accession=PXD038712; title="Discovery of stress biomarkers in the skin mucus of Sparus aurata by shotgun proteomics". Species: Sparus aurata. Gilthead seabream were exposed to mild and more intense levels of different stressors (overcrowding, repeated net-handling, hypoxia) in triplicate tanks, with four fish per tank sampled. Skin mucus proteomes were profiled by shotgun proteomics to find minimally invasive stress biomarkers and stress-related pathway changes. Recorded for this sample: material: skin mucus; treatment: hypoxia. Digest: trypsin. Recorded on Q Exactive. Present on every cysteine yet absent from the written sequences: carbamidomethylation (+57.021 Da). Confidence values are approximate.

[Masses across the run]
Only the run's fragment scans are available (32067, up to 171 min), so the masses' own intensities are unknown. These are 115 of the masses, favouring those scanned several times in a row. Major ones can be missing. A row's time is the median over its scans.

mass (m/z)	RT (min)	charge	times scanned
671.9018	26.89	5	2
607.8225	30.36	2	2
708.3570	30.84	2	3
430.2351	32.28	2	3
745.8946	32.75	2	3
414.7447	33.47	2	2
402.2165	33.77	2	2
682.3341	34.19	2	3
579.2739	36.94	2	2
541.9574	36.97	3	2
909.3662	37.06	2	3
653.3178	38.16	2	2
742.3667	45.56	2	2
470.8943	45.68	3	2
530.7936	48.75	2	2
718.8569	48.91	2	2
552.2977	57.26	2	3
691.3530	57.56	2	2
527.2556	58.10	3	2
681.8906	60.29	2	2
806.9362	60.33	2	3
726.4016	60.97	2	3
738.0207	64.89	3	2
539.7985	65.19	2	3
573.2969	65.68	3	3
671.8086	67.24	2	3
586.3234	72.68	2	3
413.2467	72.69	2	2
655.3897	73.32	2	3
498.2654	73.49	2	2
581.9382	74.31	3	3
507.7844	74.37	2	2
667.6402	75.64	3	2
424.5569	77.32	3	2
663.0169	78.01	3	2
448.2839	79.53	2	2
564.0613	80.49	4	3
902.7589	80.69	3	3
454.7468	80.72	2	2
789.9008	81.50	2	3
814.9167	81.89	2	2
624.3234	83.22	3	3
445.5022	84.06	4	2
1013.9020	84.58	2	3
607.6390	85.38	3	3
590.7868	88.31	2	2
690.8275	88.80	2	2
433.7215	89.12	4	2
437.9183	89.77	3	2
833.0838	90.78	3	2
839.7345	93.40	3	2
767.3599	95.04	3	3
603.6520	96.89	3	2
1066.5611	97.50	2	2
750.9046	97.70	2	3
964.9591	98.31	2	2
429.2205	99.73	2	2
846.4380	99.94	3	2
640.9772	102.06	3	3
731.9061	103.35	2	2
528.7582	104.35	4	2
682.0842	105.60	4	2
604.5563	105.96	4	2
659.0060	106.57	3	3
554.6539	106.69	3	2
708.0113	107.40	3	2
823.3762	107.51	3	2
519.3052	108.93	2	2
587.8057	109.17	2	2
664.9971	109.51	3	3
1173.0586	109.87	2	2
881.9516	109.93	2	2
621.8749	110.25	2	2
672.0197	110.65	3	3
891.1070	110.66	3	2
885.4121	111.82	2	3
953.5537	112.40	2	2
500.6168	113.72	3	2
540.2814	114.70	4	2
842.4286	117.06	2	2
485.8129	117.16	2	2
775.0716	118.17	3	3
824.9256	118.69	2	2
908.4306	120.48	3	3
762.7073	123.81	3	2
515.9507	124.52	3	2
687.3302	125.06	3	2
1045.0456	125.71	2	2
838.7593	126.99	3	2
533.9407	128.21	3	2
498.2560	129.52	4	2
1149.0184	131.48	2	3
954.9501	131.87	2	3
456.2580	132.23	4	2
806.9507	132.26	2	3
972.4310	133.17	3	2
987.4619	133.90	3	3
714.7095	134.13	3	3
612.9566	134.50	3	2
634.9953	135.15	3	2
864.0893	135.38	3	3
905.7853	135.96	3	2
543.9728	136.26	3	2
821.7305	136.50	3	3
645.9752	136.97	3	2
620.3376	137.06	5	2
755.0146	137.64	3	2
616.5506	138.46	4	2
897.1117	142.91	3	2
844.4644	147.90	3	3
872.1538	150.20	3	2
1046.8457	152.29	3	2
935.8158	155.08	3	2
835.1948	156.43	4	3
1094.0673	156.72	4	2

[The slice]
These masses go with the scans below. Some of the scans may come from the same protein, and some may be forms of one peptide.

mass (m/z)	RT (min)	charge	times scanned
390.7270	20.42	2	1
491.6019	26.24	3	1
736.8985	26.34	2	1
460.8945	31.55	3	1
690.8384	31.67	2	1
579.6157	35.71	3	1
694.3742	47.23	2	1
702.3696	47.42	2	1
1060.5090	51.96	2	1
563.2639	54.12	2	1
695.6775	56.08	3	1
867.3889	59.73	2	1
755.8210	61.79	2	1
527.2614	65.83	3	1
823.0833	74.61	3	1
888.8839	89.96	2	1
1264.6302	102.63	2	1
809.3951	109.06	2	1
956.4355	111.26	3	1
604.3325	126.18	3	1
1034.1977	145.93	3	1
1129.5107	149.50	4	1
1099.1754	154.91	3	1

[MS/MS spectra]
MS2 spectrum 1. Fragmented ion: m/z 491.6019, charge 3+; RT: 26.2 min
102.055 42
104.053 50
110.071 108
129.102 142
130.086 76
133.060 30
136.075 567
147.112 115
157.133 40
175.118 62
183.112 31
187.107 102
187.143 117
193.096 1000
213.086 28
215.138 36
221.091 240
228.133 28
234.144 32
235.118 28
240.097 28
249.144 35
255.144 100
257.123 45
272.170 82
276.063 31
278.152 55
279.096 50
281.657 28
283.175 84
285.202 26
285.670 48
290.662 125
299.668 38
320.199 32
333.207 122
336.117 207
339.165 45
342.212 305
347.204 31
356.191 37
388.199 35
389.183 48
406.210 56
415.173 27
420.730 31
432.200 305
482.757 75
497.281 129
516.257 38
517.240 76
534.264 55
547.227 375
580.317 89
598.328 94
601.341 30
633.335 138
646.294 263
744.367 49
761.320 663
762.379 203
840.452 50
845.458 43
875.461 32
Peak assignments:
- y1 +K, 147.112
- y2 +M, 278.152
- y3 +Q, 406.210
- y4 +Q, 534.264
- y5 +V, 633.335
- y6 +E, 762.379
- y7 +I, 875.461
- b2 +RK, 285.202
- b4 +PD, 497.281
- b4 2+, 249.144
- b5 +T, 598.328
- b5 2+, 299.668
- b7 +IE, 840.452
- b7 2+, 420.730
- y1-H2O, 129.102
- y1-NH3, 130.086
- y3-H2O, 388.199
- y3-NH3, 389.183
- y4-H2O, 516.257
- y4-NH3, 517.240
- y6-H2O, 744.367
- b5-H2O, 580.317
- b5-H2O 2+, 290.662
- b6-H2O 2+, 347.204
- int(VQQ), 356.191
- imm(E), 102.055
- imm(M), 104.053
Top candidate: RKPDTIEVQQMK 0.99
From: Moesin a (MSN, A0A671WQX7)

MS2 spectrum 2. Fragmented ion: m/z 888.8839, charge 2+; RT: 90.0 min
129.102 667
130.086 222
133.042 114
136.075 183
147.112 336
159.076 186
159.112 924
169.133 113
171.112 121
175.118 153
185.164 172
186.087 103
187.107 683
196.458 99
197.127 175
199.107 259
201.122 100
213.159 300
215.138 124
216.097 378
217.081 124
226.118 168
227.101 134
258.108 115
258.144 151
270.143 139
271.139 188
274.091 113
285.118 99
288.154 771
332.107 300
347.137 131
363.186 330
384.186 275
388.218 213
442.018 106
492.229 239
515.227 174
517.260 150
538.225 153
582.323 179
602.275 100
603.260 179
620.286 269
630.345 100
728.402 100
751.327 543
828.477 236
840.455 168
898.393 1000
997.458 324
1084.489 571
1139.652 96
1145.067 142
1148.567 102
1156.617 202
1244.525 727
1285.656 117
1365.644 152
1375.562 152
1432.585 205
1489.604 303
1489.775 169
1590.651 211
Peak assignments:
- y1 +K, 147.112
- y3 +SE, 363.186
- y4 +E, 492.229
- y5 +Q, 620.286
- y6 +M, 751.327
- y7 +F, 898.393
- y8 +V, 997.458
- y9 +S, 1084.489
- y10 +C, 1244.525
- y11 +M, 1375.562
- y12 +G, 1432.585
- y13 +G, 1489.604
- y14 +T, 1590.651
- b2 +SV, 187.107
- b3 +T, 288.154
- y1-H2O, 129.102
- y1-NH3, 130.086
- y2-H2O, 258.144
- y5-H2O, 602.275
- y5-NH3, 603.260
- b3-H2O, 270.143
- b5-H2O, 384.186
- b6-H2O, 515.227
- a2, 159.112
- int(TG), 159.076
- int(VT), 201.122
- int(TGG), 216.097
- int(ES), 217.081
- int(QE), 258.108
- int(CSV), 347.137
- imm(C(cam)), 133.042
Top candidate: SVTGGMCSVFMQESEK 0.99
From: Transcription elongation factor SPT5 (SUPT5H, A0A671TUX4)

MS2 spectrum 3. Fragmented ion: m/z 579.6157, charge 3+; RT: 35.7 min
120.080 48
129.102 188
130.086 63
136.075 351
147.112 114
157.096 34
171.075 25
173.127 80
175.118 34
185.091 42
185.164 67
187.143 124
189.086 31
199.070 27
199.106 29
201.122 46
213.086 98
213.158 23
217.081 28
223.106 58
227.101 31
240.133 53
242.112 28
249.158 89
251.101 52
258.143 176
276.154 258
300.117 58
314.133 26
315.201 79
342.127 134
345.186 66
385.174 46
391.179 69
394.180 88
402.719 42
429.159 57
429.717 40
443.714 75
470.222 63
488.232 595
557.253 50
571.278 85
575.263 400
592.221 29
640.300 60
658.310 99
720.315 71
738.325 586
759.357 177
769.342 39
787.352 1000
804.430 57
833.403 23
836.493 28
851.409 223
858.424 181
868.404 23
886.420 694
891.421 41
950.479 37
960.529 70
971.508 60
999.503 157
Peak assignments:
- y1 +K, 147.112
- y2 +E, 276.154
- y3 +D, 391.179
- y4 +P, 488.232
- y5 +S, 575.263
- y6 +Y, 738.325
- y7 +I, 851.409
- y8 +V, 950.479
- b2 +TS, 189.086
- b3 +R, 345.186
- b5 +PE, 571.278
- b6 +S, 658.310
- b7 +E, 787.352
- b7 2+, 394.180
- b8 +V, 886.420
- b8 2+, 443.714
- b9 +I, 999.503
- y1-H2O, 129.102
- y1-NH3, 130.086
- y2-H2O, 258.143
- y4-H2O, 470.222
- y5-H2O, 557.253
- y6-H2O, 720.315
- y7-H2O, 833.403
- b2-H2O, 171.075
- b6-H2O, 640.300
- b7-H2O, 769.342
- b7-H2O 2+, 385.174
- b8-H2O, 868.404
- a7, 759.357
- a8, 858.424
- a9, 971.508
- int(SP-CO), 157.096
- int(SP), 185.091
- int(VI-CO), 185.164
- int(ES-H2O), 199.070
- int(PE-CO), 199.106
- int(PD), 213.086
- int(VI), 213.158
- int(ES), 217.081
- int(YS-CO), 223.106
- int(PE), 227.101
- int(YS), 251.101
- int(SPD), 300.117
- int(PES), 314.133
- int(PDE), 342.127
- int(SPDE), 429.159
- imm(Y), 136.075
Top candidate: TSRPESEVIYSPDEK 0.99
From: Transketolase (TKTL2, A0A671UQV0)

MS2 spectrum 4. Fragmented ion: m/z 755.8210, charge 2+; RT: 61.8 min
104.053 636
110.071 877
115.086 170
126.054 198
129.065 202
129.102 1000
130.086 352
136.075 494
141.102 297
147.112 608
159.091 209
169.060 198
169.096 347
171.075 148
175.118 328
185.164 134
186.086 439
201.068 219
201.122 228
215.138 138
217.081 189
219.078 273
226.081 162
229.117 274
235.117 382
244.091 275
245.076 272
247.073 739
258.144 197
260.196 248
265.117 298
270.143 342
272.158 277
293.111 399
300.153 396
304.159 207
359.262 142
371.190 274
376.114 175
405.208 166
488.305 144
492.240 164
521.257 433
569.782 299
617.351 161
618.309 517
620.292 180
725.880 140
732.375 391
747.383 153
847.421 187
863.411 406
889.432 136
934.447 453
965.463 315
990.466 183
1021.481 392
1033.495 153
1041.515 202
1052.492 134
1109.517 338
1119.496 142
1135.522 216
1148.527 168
Peak assignments:
- y1 +K, 147.112
- y2 +I, 260.196
- y3 +V, 359.262
- y4 +E, 488.305
- y5 +E, 617.351
- y6 +D, 732.375
- y7 +M, 863.411
- y8 +A, 934.447
- y9 +S, 1021.481
- y10 +N, 1135.522
- b2 +MD, 247.073
- b3 +E, 376.114
- y1-H2O, 129.102
- y1-NH3, 130.086
- a2, 219.078
- imm(M), 104.053
Top candidate: MDENSAMDEEVIK 0.99
From: Short/branched chain specific acyl-CoA dehydrogenase, mitochondrial (ACADSB, A0A671Y0M4)

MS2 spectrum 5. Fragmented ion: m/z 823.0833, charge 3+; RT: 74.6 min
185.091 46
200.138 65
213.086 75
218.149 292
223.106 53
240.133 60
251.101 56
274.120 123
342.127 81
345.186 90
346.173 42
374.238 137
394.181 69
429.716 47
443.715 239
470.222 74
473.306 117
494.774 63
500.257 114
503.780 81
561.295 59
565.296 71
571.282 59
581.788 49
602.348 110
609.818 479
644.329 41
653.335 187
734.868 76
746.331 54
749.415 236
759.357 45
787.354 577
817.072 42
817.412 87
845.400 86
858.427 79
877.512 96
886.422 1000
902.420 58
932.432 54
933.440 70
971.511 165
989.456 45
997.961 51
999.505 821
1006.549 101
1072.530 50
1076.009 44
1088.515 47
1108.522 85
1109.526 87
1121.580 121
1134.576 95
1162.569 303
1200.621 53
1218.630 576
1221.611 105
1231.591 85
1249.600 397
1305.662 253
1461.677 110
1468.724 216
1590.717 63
Compared with scan 3, the neutral mass is about 730.40 Da heavier. Shared peaks include scan 3's b3, b5, b7, b7 2+, b8, b8 2+ and b9. Moved by the same mass: scan 3's y1 to 877.512 (y8 here), y2 to 1006.549 (y9 here), y3 to 1121.580 (y10 here), y4 to 1218.630 (y11 here), y5 to 1305.662 (y12 here).
Peak assignments:
- y2 +AK, 218.149
- y4 +GV, 374.238
- y5 +V, 473.306
- y6 +E, 602.348
- y7 +F, 749.415
- y8 +K, 877.512
- y9 +E, 1006.549
- y9 2+, 503.780
- y10 +D, 1121.580
- y10 2+, 561.295
- y11 +P, 1218.630
- y11 2+, 609.818
- y12 +S, 1305.662
- y12 2+, 653.335
- y13 +Y, 1468.724
- y13 2+, 734.868
- b3 +TSR, 345.186
- b5 +PE, 571.282
- b7 +SE, 787.354
- b7 2+, 394.181
- b8 +V, 886.422
- b8 2+, 443.715
- b9 +I, 999.505
- b9 2+, 500.257
- b10 +Y, 1162.569
- b10 2+, 581.788
- b11 +S, 1249.600
- b13 +PD, 1461.677
- b14 +E, 1590.717
- b16 2+ +KF, 933.440
- b17 2+ +E, 997.961
- b19 2+ +VG, 1076.009
- y2-H2O, 200.138
- y9-H2O 2+, 494.774
- y11-H2O, 1200.621
- y12-H2O 2+, 644.329
- b11-H2O, 1231.591
- b17-NH3 2+, 989.456
- a7, 759.357
- a8, 858.427
- a9, 971.511
- a10, 1134.576
- a11, 1221.611
- p-H2O 3+, 817.072
- int(SP), 185.091
- int(PD), 213.086
- int(YS-CO), 223.106
- int(YS), 251.101
- int(PDE), 342.127
- int(PDEK), 470.222
- int(PDEKFE), 746.331
- p-H2O 3+ 13C, 817.412
Top candidate: TSRPESEVIYSPDEKFEVGVAK 0.99
From: Transketolase (TKTL2, A0A671UQV0)

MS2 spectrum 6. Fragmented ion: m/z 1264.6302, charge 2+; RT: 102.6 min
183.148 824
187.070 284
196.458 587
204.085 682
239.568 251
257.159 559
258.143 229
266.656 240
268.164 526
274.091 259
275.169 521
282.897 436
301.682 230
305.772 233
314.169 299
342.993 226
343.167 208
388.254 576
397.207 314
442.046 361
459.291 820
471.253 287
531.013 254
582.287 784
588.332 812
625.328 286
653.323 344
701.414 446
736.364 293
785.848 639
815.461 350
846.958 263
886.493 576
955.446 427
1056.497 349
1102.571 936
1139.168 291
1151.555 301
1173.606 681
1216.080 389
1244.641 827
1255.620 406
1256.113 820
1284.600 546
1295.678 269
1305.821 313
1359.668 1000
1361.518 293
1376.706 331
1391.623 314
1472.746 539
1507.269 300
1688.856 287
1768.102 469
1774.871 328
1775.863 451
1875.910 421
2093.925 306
Peak assignments:
- y2 +QK, 275.169
- y3 +L, 388.254
- y4 +A, 459.291
- y5 +E, 588.332
- y6 +L, 701.414
- y7 +N, 815.461
- y8 +A, 886.493
- y10 +SE, 1102.571
- y11 +A, 1173.606
- y12 +A, 1244.641
- y13 +D, 1359.668
- y14 +I, 1472.746
- y17 +SNT, 1774.871
- y18 +T, 1875.910
- y24 2+, 1216.080
- b3 +PIG, 268.164
- b4 +E, 397.207
- b6 +GQ, 582.287
- b7 +A, 653.323
- b10 +TSN, 955.446
- b11 +T, 1056.497
- b13 +ID, 1284.600
- y2-H2O, 257.159
- y2-NH3, 258.143
- b8-H2O, 736.364
- b12-H2O, 1151.555
- a2, 183.148
- a7, 625.328
- p-H2O 2+, 1255.620
- p-NH3 2+, 1256.113
- int(GE), 187.070
- int(LEA), 314.169
- y17 13C, 1775.863
Top candidate: PIGEGQATSNTIDAASEANLEALQK 0.99
From: Dual specificity mitogen-activated protein kinase kinase 2 (MAP2K2, A0A671WQD6)

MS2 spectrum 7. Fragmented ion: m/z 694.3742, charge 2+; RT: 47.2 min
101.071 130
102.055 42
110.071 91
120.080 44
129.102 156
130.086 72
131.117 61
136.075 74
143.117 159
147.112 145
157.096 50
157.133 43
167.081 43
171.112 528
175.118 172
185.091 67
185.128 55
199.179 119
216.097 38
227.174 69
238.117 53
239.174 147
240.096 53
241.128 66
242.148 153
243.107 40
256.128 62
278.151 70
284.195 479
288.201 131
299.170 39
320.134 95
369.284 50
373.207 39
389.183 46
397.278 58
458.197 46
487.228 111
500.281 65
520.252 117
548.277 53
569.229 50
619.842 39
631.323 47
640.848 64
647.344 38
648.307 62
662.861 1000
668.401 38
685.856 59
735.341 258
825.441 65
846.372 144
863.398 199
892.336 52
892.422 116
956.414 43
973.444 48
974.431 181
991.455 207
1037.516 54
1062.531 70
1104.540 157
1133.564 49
Peak assignments:
- y1 +K, 147.112
- y2 +M, 278.151
- y4 +NQ, 520.252
- y5 +Q, 648.307
- y6 +S, 735.341
- y7 +Q, 863.398
- y8 +Q, 991.455
- y9 +L, 1104.540
- b2 +VA, 171.112
- b3 +L, 284.195
- b4 +L, 397.278
- y1-H2O, 129.102
- y1-NH3, 130.086
- y3-NH3, 389.183
- y7-NH3, 846.372
- y8-H2O, 973.444
- y8-NH3, 974.431
- y8-H2O 2+, 487.228
- a2, 143.117
- a4, 369.284
- p-NH3 2+, 685.856
- int(AL-CO), 157.133
- int(AL), 185.128
- int(LL-CO), 199.179
- int(QS), 216.097
- int(LL), 227.174
- int(LQ), 242.148
- int(QN), 243.107
- int(QSQN), 458.197
- imm(Q), 101.071
Top candidate: VALLQQSQNQMK 0.99
From: Moesin a (MSN, A0A671WQX7)

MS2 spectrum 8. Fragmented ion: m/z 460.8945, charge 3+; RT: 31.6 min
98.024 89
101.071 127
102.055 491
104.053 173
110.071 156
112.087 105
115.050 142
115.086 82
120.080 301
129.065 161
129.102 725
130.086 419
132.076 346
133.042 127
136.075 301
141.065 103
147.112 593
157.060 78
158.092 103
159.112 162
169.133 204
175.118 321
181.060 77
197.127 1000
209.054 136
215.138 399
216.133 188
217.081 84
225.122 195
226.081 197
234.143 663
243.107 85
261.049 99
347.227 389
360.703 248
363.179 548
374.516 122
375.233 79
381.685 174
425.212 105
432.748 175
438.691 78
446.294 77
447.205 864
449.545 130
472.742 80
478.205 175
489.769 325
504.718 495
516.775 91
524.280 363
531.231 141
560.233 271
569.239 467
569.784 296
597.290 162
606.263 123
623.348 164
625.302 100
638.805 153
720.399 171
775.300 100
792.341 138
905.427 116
Peak assignments:
- y1 +K, 147.112
- y2 +S, 234.143
- y3 +L, 347.227
- y4 +V, 446.294
- y6 2+ +RF, 375.233
- y7 2+ +D, 432.748
- y8 2+ +N, 489.769
- y9 2+ +C, 569.784
- b2 +NQ, 243.107
- y1-H2O, 129.102
- y1-NH3, 130.086
- y2-H2O, 216.133
- y4-NH3 2+, 215.138
- y10-NH3 2+, 625.302
- b2-NH3, 226.081
- imm(Q), 101.071
- imm(R-NH3), 112.087
- imm(F), 120.080
- imm(C(cam)), 133.042
Top candidate: NQCNDRFVLSK 0.99
From: Transketolase (TKTL2, A0A671UQV0)

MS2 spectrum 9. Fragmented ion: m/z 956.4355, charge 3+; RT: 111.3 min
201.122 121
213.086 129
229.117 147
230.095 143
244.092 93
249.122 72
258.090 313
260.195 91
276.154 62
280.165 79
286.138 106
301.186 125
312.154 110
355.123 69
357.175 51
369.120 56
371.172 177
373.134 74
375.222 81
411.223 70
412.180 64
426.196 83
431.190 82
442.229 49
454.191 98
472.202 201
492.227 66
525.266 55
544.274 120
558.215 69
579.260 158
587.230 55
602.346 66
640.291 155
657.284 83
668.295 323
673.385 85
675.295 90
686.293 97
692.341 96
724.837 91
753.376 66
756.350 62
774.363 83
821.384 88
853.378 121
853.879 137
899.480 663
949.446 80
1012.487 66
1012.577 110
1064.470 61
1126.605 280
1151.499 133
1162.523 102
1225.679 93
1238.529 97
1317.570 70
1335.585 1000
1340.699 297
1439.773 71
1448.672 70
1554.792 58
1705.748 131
Peak assignments:
- y2 +EK, 276.154
- y4 +SE, 492.227
- y5 +S, 579.260
- y6 +L, 692.341
- y7 +E, 821.384
- y8 +Q, 949.446
- y9 +D, 1064.470
- y10 +S, 1151.499
- y11 +S, 1238.529
- y12 +P, 1335.585
- y12 2+, 668.295
- y13 +L, 1448.672
- y13 2+, 724.837
- y15 +PC, 1705.748
- y15 2+, 853.378
- b6, 675.295
- b7 +V, 774.363
- b11, 1162.523
- y12-H2O, 1317.570
- b5-H2O, 558.215
- b6-H2O, 657.284
- b7-H2O, 756.350
- a2, 249.122
- int(PDV), 312.154
- int(DQE-H2O), 355.123
- int(PCL), 371.172
- int(DQE), 373.134
- int(PDVV), 411.223
- y15 2+ 13C, 853.879
Top candidate: EFSPDVVTSAEPCLPSSDQELSSEEK 0.99
From: Poly [ADP-ribose] polymerase (parp4, A0A671Z2W0)
Another precursor seems to contribute: VEGADVDVNLPEANIDIK (2+), giving b2 229.117, y2 260.195, b3 286.138, b4 357.175, y3 375.222, b5 472.202, y5 602.346, y6 673.385, b7 686.293, y8 899.480, b10 1012.487, y10 1126.605, y11 1225.679, y12 1340.699, y13 1439.773, y14 1554.792

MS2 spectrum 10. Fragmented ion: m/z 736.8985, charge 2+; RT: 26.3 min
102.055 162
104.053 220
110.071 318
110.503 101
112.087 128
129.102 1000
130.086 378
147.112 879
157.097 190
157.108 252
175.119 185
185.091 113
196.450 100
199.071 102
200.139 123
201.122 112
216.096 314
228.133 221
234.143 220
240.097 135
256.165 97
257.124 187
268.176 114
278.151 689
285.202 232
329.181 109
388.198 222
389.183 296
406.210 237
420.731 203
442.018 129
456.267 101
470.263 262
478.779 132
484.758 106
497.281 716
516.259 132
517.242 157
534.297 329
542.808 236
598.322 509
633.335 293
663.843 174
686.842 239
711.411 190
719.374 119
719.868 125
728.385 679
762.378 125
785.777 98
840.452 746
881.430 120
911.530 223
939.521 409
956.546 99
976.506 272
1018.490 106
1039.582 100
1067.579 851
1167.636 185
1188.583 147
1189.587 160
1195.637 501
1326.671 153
Same neutral mass as scan 1, at another charge and at about the same time. Recurring here: that scan's b5, b7, b7 2+, y1, y2, y3, y5 and y6.
Peak assignments:
- y1 +K, 147.112
- y2 +M, 278.151
- y3 +Q, 406.210
- y5 +VQ, 633.335
- y6 +E, 762.378
- y8 +TI, 976.506
- y10 +PD, 1188.583
- b2 +RK, 285.202
- b4 +PD, 497.281
- b5 +T, 598.322
- b6 +I, 711.411
- b7 +E, 840.452
- b7 2+, 420.731
- b8 +V, 939.521
- b8 2+, 470.263
- b9 +Q, 1067.579
- b9 2+, 534.297
- b10 +Q, 1195.637
- b11 +M, 1326.671
- b11 2+, 663.843
- y1-H2O, 129.102
- y1-NH3, 130.086
- y3-H2O, 388.198
- y3-NH3, 389.183
- y4-H2O, 516.259
- y4-NH3, 517.242
- b2-NH3, 268.176
- a8, 911.530
- a9, 1039.582
- a10, 1167.636
- p-NH3 2+, 728.385
- int(VQ-CO), 200.139
- int(VQ), 228.133
- int(QQ), 257.124
- imm(E), 102.055
- imm(M), 104.053
- imm(R-NH3), 112.087
- y10 13C, 1189.587
Top candidate: RKPDTIEVQQMK 0.99
From: Moesin a (MSN, A0A671WQX7)

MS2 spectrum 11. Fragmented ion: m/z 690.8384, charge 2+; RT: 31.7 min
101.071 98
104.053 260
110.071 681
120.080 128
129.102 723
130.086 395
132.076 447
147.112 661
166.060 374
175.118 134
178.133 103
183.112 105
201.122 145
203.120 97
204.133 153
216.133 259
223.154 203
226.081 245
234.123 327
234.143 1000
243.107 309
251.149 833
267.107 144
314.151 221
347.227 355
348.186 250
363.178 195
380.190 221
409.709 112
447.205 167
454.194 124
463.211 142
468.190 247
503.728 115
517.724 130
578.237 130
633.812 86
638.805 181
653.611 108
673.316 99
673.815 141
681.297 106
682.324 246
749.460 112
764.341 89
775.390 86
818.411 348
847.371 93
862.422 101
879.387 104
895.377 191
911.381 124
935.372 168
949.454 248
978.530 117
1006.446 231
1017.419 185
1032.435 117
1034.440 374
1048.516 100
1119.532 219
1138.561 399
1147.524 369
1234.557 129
Same neutral mass as scan 8, in a different charge state and at about the same time. Shared peaks include that scan's b2, y1, y2 and y3.
Peak assignments:
- y1 +K, 147.112
- y2 +S, 234.143
- y3 +L, 347.227
- y6 +RFV, 749.460
- y8 +ND, 978.530
- y9 +C, 1138.561
- y10 2+ +Q, 633.812
- b2 +NQ, 243.107
- b7, 935.372
- b7 2+, 468.190
- b8 +V, 1034.440
- b8 2+, 517.724
- b9 +L, 1147.524
- b10 +S, 1234.557
- y1-H2O, 129.102
- y1-NH3, 130.086
- y2-H2O, 216.133
- b2-NH3, 226.081
- b8-NH3, 1017.419
- a8, 1006.446
- a9, 1119.532
- p-NH3 2+, 682.324
- imm(Q), 101.071
- imm(F), 120.080
Top candidate: NQCNDRFVLSK 0.99
From: Transketolase (TKTL2, A0A671UQV0)
Another precursor seems to contribute: LHETAAM[Oxidation]AAQHSMVDDGSGK (3+), giving y2 204.133, b2 251.149, y4 348.186, b3 380.190, y5 463.211, y6 578.237, y9 895.377, y10 1032.435

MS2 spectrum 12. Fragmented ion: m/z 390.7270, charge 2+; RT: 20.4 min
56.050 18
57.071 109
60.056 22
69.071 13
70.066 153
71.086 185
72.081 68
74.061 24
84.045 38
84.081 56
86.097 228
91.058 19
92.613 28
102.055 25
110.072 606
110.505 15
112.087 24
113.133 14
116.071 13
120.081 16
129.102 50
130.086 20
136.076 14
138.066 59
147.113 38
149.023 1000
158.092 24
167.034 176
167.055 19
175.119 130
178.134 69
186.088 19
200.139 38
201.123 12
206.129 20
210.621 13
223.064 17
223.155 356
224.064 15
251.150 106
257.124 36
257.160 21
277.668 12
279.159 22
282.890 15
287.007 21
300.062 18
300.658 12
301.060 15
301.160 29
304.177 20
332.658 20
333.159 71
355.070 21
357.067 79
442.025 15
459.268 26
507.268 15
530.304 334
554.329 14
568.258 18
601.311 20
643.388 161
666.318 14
Peak assignments:
- y1 +R, 175.119
- y4 +NAV, 459.268
- y5 +A, 530.304
- y6 +I, 643.388
- b2 +HI, 251.150
- b5 +ANA, 507.268
- y1-NH3, 158.092
- y2-NH3, 257.160
- b3-H2O, 304.177
- a2, 223.155
- int(AN), 186.088
- int(ANA), 257.124
- imm(V), 72.081
- imm(L/I), 86.097
- imm(H), 110.072
- imm(R-NH3), 112.087
Top candidate: HIANAVR 0.99
From: Transketolase (TKTL2, A0A671UQV0)

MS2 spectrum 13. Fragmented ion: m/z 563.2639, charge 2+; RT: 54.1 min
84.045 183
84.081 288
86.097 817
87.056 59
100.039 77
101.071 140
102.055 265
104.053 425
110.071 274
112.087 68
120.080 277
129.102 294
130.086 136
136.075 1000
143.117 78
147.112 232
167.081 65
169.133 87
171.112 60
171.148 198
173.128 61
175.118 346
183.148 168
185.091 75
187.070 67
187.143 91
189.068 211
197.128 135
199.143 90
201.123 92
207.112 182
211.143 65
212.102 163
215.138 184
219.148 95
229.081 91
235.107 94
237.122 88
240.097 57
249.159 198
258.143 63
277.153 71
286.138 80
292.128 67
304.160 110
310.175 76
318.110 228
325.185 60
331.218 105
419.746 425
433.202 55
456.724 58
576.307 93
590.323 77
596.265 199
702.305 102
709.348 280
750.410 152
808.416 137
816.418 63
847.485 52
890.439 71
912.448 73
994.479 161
Peak assignments:
- y1 +R, 175.118
- y2 +E, 304.160
- y3 +E, 433.202
- y4 +Y, 596.265
- y5 +L, 709.348
- y6 +V, 808.416
- y8 +GE, 994.479
- b2 +MG, 189.068
- b3 +E, 318.110
- int(GEV), 286.138
- imm(E-H2O), 84.045
- imm(L/I), 86.097
- imm(E), 102.055
- imm(M), 104.053
- imm(R-NH3), 112.087
- imm(Y), 136.075
Top candidate: MGEVLYEER 0.99
From: Heme-binding protein soul4 (soul4, A0A671TFH8)

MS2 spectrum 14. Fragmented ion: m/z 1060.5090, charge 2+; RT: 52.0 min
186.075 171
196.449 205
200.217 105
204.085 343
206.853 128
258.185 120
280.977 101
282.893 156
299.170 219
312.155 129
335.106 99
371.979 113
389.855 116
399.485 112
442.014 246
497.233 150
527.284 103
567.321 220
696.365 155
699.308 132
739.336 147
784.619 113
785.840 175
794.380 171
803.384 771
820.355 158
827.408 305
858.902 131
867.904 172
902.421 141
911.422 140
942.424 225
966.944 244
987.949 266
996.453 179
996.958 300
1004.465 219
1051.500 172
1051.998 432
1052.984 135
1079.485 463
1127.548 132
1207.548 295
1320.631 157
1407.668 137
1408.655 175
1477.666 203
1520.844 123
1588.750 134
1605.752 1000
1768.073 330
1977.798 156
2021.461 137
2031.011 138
Peak assignments:
- y4, 567.321
- y5 +E, 696.365
- y6 +M, 827.408
- y7 +D, 942.424
- y8 +H, 1079.485
- y9 +Q, 1207.548
- y10 +L, 1320.631
- y11 +S, 1407.668
- y13 +PT, 1605.752
- y13 2+, 803.384
- y14 2+ +E, 867.904
- y15 2+ +S, 911.422
- b3 +LGQ, 299.170
- y13-NH3, 1588.750
- y13-H2O 2+, 794.380
- y14-H2O 2+, 858.902
- y15-H2O 2+, 902.421
- y16-NH3 2+, 966.944
- b5-H2O, 497.233
- p-H2O 2+, 1051.500
- p-NH3 2+, 1051.998
- int(PTSLQ), 527.284
Top candidate: LGQSEPTSLQHDMETYRK 0.99
From: Transketolase (TKTL2, A0A671UQV0)

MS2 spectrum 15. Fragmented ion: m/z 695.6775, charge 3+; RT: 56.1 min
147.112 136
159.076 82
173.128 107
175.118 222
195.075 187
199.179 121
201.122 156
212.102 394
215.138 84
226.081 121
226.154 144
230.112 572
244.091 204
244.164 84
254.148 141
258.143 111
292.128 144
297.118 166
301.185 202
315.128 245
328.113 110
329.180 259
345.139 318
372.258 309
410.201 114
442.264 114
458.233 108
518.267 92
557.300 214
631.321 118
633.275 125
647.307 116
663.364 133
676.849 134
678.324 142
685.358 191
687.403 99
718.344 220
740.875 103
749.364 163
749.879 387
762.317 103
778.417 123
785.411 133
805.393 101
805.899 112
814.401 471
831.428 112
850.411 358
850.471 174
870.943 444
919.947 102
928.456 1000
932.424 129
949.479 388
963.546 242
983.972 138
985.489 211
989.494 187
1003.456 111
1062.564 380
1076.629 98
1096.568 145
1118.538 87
Peak assignments:
- y1 +R, 175.118
- y9 2+, 557.300
- y11 2+ +QQ, 685.358
- y12 2+ +E, 749.879
- y13 2+ +E, 814.401
- y14 2+ +L, 870.943
- y15 2+ +D, 928.456
- b2 +TQ, 230.112
- b3 +D, 345.139
- y9-NH3, 1096.568
- y11-NH3 2+, 676.849
- y12-H2O 2+, 740.875
- y13-H2O 2+, 805.393
- y15-NH3 2+, 919.947
- y16-NH3 2+, 983.972
- b2-H2O, 212.102
- b3-NH3, 328.113
- y13-H2O 2+ 13C, 805.899
Top candidate: TQDLEEQQPSVEQELRR 0.90
From: Mical-like 2b (micall2b, A0A671TH46)
Another precursor seems to contribute: ENALLYSDIPKK (2+), giving y1 147.112, b2 244.091, b3 315.128, y3 372.258, y6 687.403, y8 963.546, y9 1076.629

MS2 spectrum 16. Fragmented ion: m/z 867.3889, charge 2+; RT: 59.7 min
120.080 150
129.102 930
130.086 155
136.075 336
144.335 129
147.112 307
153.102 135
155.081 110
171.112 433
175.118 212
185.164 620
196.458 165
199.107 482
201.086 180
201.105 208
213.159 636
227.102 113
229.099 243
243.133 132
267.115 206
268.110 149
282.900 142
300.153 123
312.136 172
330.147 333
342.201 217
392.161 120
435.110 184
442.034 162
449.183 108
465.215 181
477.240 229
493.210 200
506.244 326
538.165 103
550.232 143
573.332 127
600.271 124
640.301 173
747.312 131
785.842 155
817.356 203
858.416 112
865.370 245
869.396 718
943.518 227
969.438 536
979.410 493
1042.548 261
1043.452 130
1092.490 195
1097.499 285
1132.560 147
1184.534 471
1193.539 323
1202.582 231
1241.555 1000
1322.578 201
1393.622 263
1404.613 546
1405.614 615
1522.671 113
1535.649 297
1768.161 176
Peak assignments:
- y1 +R, 175.118
- y5, 477.240
- y6 +Y, 640.301
- y9 +TPM, 969.438
- y10 +Q, 1097.499
- y11 +S, 1184.534
- y12 +G, 1241.555
- y13 +Y, 1404.613
- y14 +M, 1535.649
- b2 +TP, 199.107
- b3 +M, 330.147
- b4 +Y, 493.210
- b5 +G, 550.232
- b3-H2O, 312.136
- b7-H2O, 747.312
- a2, 171.112
- a4, 465.215
- int(PMY), 392.161
- int(PMYG), 449.183
- imm(Y), 136.075
- y13 13C, 1405.614
Top candidate: TPMYGSQTPMYGTGSR 0.99
From: Transcription elongation factor SPT5 (SUPT5H, A0A671TUX4)

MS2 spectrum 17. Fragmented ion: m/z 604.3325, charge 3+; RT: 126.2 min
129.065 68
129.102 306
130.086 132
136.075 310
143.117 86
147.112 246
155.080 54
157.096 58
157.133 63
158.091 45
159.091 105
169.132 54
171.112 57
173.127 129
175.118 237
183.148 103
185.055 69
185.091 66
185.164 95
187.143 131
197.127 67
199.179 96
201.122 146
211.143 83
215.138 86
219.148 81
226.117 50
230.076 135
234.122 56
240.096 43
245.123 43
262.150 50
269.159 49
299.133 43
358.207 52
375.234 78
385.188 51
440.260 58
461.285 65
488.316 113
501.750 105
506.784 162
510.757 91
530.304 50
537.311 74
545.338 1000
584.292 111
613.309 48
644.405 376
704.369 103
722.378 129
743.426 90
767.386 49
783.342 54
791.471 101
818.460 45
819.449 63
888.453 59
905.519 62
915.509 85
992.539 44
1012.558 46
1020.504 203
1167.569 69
Peak assignments:
- y1 +R, 175.118
- y2 +S, 262.150
- y3 +L, 375.234
- y4 +L, 488.316
- y5 +G, 545.338
- y6 +V, 644.405
- y7 +F, 791.471
- y8 +N, 905.519
- y9 +S, 992.539
- b2 +PL, 211.143
- b4 +LH, 461.285
- b7 +SSS, 722.378
- b10 +PSN, 1020.504
- b10 2+, 510.757
- b11 +F, 1167.569
- b11 2+, 584.292
- y1-NH3, 158.091
- y2-NH3, 245.123
- y3-NH3, 358.207
- b5-H2O, 530.304
- b7-H2O, 704.369
- b9-H2O, 888.453
- b10-H2O 2+, 501.750
- a2, 183.148
- int(VG-CO), 129.102
- int(GL-CO), 143.117
- int(VG), 157.096
- int(GL), 171.112
- int(LS-CO), 173.127
- int(SP), 185.091
- int(LS), 201.122
- int(PSN), 299.133
Top candidate: PLLHSSSPSNFVGLLSR 0.99
From: Poly [ADP-ribose] polymerase (parp4, A0A671Z2W0)

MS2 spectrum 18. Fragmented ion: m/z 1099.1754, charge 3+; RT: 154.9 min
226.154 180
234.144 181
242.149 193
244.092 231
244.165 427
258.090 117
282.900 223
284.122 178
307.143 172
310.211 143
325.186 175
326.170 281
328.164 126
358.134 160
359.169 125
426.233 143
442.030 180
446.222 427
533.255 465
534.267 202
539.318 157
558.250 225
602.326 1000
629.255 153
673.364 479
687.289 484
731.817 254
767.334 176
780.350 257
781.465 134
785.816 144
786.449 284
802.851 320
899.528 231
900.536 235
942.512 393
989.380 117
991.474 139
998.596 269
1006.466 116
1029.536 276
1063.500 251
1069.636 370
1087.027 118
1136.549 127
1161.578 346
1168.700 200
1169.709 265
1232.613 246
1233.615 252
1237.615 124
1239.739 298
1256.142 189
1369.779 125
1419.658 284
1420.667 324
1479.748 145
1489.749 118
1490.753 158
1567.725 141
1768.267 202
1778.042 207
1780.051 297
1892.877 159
Peak assignments:
- y2 +SK, 234.144
- y4 +PD, 446.222
- y5 +S, 533.255
- y9, 991.474
- y11 +GI, 1161.578
- y12 +A, 1232.613
- y15 +GSL, 1489.749
- y24-NH3 2+, 1136.549
- b9-H2O, 989.380
- y12 13C, 1233.615
- y15 13C, 1490.753
Top candidate: CQGPNTFDSPSTVAAAMAGSLAGIMDVLSPDSK 0.90
From: C3/C5 convertase (si:ch1073-280e3.1, A0A671TJ84)

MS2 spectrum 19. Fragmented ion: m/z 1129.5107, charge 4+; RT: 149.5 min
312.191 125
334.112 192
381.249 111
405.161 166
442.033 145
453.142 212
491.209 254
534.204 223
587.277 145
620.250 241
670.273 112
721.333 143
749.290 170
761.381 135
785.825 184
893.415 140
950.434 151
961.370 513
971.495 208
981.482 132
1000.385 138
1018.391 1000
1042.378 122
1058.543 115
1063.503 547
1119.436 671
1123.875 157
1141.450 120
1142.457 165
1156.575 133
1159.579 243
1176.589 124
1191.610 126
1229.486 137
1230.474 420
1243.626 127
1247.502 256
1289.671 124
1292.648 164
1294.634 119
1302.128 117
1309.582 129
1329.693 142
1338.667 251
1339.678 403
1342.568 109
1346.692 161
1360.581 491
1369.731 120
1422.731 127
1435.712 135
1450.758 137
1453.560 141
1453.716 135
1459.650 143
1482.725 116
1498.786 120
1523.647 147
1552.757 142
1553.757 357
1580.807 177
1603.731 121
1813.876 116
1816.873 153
Peak assignments:
- y5, 491.209
- y6 +E, 620.250
- y7 +E, 749.290
- y9 +PD, 961.370
- y10 +G, 1018.391
- y11 +T, 1119.436
- y12 +Q, 1247.502
- y13 +I, 1360.581
- y14 +V, 1459.650
- b3 +MIC, 405.161
- b4 +E, 534.204
- b8, 1042.378
- b9 +V, 1141.450
- y10-H2O, 1000.385
- y12-H2O, 1229.486
- y12-NH3, 1230.474
- y13-H2O, 1342.568
- int(TPI), 312.191
- int(PIAV), 381.249
- int(CEY), 453.142
- b9 13C, 1142.457
Top candidate: MICEYSEEVTPIAVEMTQHLAMTFNQVIQTGPDEEGGDDK at M+2 0.70 / MICEYSEEVTPIAVEMTQHLAMTFN[Deamidated]QVIQTGPDEEGGDDK at M+1 0.10
Either deamidation, or the instrument picked a heavier isotope.
From: Importin 7 (IPO7, A0A671WA35)

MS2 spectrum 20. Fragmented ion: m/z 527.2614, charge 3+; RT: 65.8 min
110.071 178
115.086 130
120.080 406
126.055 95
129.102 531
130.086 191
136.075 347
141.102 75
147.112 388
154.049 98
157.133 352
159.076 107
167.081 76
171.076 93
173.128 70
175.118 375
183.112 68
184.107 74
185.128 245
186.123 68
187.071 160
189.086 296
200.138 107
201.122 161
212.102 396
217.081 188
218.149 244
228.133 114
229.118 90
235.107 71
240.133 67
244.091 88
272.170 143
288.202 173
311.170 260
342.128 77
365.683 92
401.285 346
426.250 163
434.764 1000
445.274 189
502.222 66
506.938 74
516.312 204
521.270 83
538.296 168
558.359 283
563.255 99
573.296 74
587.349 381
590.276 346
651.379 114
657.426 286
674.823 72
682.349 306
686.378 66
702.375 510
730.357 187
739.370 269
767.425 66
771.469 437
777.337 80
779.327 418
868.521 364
Peak assignments:
- y1 +R, 175.118
- y2 +L, 288.202
- y3 +L, 401.285
- y4 +D, 516.312
- y5 +A, 587.349
- y6 +D, 702.375
- y11 2+, 682.349
- b2 +SE, 217.081
- b4 +ER, 502.222
- b6 +YN, 779.327
- a2, 189.086
- int(ERYN), 563.255
- imm(Y), 136.075
Top candidate: SEERYNVDADLLR 0.99
From: 54 kDa nucleoporin (NUP54, A0A671VBZ0)
Another precursor seems to contribute: IAPNVINIAK (2+), giving y1 147.112, b2 185.128, y2 218.149, y4 445.274, y5 558.359, y6 657.426, y7 771.469, y8 868.521

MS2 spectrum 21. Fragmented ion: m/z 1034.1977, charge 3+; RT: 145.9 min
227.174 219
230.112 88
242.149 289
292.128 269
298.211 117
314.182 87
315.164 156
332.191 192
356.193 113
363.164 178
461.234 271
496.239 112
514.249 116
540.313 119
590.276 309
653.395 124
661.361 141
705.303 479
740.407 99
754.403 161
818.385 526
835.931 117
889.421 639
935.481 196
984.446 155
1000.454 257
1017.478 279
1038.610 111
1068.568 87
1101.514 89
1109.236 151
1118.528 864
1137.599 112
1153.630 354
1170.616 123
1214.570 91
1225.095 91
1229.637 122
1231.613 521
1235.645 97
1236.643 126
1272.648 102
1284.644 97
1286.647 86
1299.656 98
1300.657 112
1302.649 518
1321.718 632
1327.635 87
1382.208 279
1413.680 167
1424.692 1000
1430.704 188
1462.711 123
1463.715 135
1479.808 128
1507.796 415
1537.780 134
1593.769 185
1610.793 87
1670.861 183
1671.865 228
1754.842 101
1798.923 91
Peak assignments:
- y3 +QGK, 332.191
- y4 +E, 461.234
- y5 +E, 590.276
- y6 +D, 705.303
- y7 +L, 818.385
- y8 +A, 889.421
- y9 +Q, 1017.478
- y10 +T, 1118.528
- y11 +L, 1231.613
- y12 +A, 1302.649
- y13 +Q, 1430.704
- y14 +Y, 1593.769
- b3 +AIL, 298.211
- b5 +QN, 540.313
- b6 +I, 653.395
- b9 +QTR, 1038.610
- b10 +D, 1153.630
- b12 +PA, 1321.718
- b12 2+, 661.361
- b13 +W, 1507.796
- b13 2+, 754.403
- b14 +Y, 1670.861
- b14 2+, 835.931
- b15 +Q, 1798.923
- b16 2+ +A, 935.481
- y3-H2O, 314.182
- y3-NH3, 315.164
- y9-NH3, 1000.454
- y12-H2O, 1284.644
- y13-NH3, 1413.680
- a13, 1479.808
- int(IL), 227.174
- int(QT), 230.112
- int(LQ), 242.149
- int(YQ), 292.128
- int(LQN), 356.193
- int(YQA), 363.164
- b14 13C, 1671.865
Top candidate: AILQNIQTRDPAWYQALTQALDEEQGK 0.99
From: Importin 7 (IPO7, A0A671WA35)

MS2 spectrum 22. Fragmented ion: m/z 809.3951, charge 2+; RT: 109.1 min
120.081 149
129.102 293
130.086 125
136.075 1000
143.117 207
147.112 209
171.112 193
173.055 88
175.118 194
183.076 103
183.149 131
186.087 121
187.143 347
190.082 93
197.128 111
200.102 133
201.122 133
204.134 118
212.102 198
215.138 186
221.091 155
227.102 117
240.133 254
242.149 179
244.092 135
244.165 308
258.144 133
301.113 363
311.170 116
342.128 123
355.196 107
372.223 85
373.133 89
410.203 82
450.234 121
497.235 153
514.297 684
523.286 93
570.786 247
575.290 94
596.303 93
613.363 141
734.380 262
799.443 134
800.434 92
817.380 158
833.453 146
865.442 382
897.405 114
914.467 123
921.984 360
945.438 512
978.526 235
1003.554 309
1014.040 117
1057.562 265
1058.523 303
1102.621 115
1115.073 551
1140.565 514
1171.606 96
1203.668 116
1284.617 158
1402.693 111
Peak assignments:
- y1 +K, 147.112
- y2 +P, 244.165
- y3 +Q, 372.223
- y6 +GAL, 613.363
- y7 +W, 799.443
- y8 +D, 914.467
- y10 +PE, 1140.565
- y10 2+, 570.786
- y12 +GS, 1284.617
- b2 +GL, 171.112
- y1-H2O, 129.102
- y1-NH3, 130.086
- y3-NH3, 355.196
- a2, 143.117
- int(GAL), 242.149
- int(PED), 342.128
- imm(Y), 136.075
Top candidate: GLYGSPEDWGALQPK 0.99
From: Beta/gamma crystallin 'Greek key' domain-containing protein (A0A671WFE3)
Another precursor seems to contribute: TLSGSLLGAGYTSSFR (2+), giving y1 175.118, b2 215.138, y7 817.380, y9 945.438, y10 1058.523, y11 1171.606, y14 1402.693

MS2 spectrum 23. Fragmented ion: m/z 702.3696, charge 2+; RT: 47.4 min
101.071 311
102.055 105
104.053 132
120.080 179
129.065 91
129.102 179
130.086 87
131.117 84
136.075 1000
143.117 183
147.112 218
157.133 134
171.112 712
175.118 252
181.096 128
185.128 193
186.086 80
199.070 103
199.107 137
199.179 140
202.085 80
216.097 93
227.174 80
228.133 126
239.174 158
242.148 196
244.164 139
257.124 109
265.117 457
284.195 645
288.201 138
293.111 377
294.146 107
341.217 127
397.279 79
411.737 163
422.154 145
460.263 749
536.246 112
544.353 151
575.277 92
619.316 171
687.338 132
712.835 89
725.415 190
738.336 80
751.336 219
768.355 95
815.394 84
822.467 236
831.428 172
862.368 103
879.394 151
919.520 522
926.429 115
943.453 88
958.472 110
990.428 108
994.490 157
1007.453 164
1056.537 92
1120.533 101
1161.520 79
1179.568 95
Relative to scan 7, this peptide measures about 15.99 Da heavier. The peaks in common include scan 7's b2, b3, b4 and y1. Shifted by that mass: that scan's y2 to 294.146, y4 to 536.246, y6 to 751.336, y7 to 879.394, y8 to 1007.453.
Peak assignments:
- y1 +K, 147.112
- y2 +M[Oxidation], 294.146
- y4 +NQ, 536.246
- y6 +SQ, 751.336
- y7 +Q, 879.394
- y8 +Q, 1007.453
- y9 +L, 1120.533
- b2 +VA, 171.112
- b3 +L, 284.195
- b4 +L, 397.279
- y1-H2O, 129.102
- y1-NH3, 130.086
- y6-CH4SO, 687.338
- y7-CH4SO, 815.394
- y7-NH3, 862.368
- y8-CH4SO, 943.453
- y8-NH3, 990.428
- y9-CH4SO, 1056.537
- a2, 143.117
- imm(Q), 101.071
- imm(M), 104.053
Top candidate: VALLQQSQNQM[Oxidation]K 0.99
From: Moesin a (MSN, A0A671WQX7)

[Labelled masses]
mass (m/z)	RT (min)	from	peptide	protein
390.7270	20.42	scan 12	HIANAVR	TKTL2
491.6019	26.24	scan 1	RKPDTIEVQQMK	MSN
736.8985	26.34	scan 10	RKPDTIEVQQMK	MSN
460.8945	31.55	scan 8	NQCNDRFVLSK	TKTL2
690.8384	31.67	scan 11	NQCNDRFVLSK	TKTL2
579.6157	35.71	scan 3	TSRPESEVIYSPDEK	TKTL2
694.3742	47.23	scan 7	VALLQQSQNQMK	MSN
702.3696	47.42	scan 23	VALLQQSQNQM[Oxidation]K	MSN
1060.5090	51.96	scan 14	LGQSEPTSLQHDMETYRK	TKTL2
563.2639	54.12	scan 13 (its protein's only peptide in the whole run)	MGEVLYEER	soul4 (rests on one peptide)
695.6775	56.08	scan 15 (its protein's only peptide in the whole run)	TQDLEEQQPSVEQELRR	micall2b (rests on one peptide)
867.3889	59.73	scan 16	TPMYGSQTPMYGTGSR	SUPT5H
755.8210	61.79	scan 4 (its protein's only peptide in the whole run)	MDENSAMDEEVIK	ACADSB (rests on one peptide)
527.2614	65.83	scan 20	SEERYNVDADLLR	NUP54
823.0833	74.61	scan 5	TSRPESEVIYSPDEKFEVGVAK	TKTL2
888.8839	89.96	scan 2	SVTGGMCSVFMQESEK	SUPT5H
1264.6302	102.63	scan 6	PIGEGQATSNTIDAASEANLEALQK	MAP2K2
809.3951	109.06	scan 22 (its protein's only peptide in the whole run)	GLYGSPEDWGALQPK	Beta/gamma crystallin 'Greek key' domain-containing protein (A0A671WFE3) (rests on one peptide)
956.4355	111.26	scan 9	EFSPDVVTSAEPCLPSSDQELSSEEK	parp4
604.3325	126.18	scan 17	PLLHSSSPSNFVGLLSR	parp4
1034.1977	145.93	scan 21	AILQNIQTRDPAWYQALTQALDEEQGK	IPO7
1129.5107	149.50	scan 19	MICEYSEEVTPIAVEMTQHLAMTFNQVIQTGPDEEGGDDK at M+2 (uncertain)	IPO7
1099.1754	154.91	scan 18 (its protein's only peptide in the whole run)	CQGPNTFDSPSTVAAAMAGSLAGIMDVLSPDSK	C3/C5 convertase (A0A671TJ84) (rests on one peptide)

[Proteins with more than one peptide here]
- Scans 1, 7, 10 and 23: 2 peptides of Moesin a (MSN, A0A671WQX7). These scans cover residues 311-322 and 417-428 of its 595 residues.
- Scans 2 and 16: 2 peptides of Transcription elongation factor SPT5 (SUPT5H, A0A671TUX4). These scans cover residues 774-789 and 1010-1025 of its 1090 residues.
- Scans 3, 5, 8, 11, 12 and 14: 5 peptides of Transketolase (TKTL2, A0A671UQV0). These scans cover residues 65-75, 187-204, 476-497 and 615-621 of its 626 residues.
- Scans 9 and 17: 2 peptides of Poly [ADP-ribose] polymerase (parp4, A0A671Z2W0). These scans cover residues 453-469 and 592-617 of its 1856 residues.
- Scans 19 and 21: 2 peptides of Importin 7 (IPO7, A0A671WA35). These scans cover residues 565-604 and 965-991 of its 1051 residues.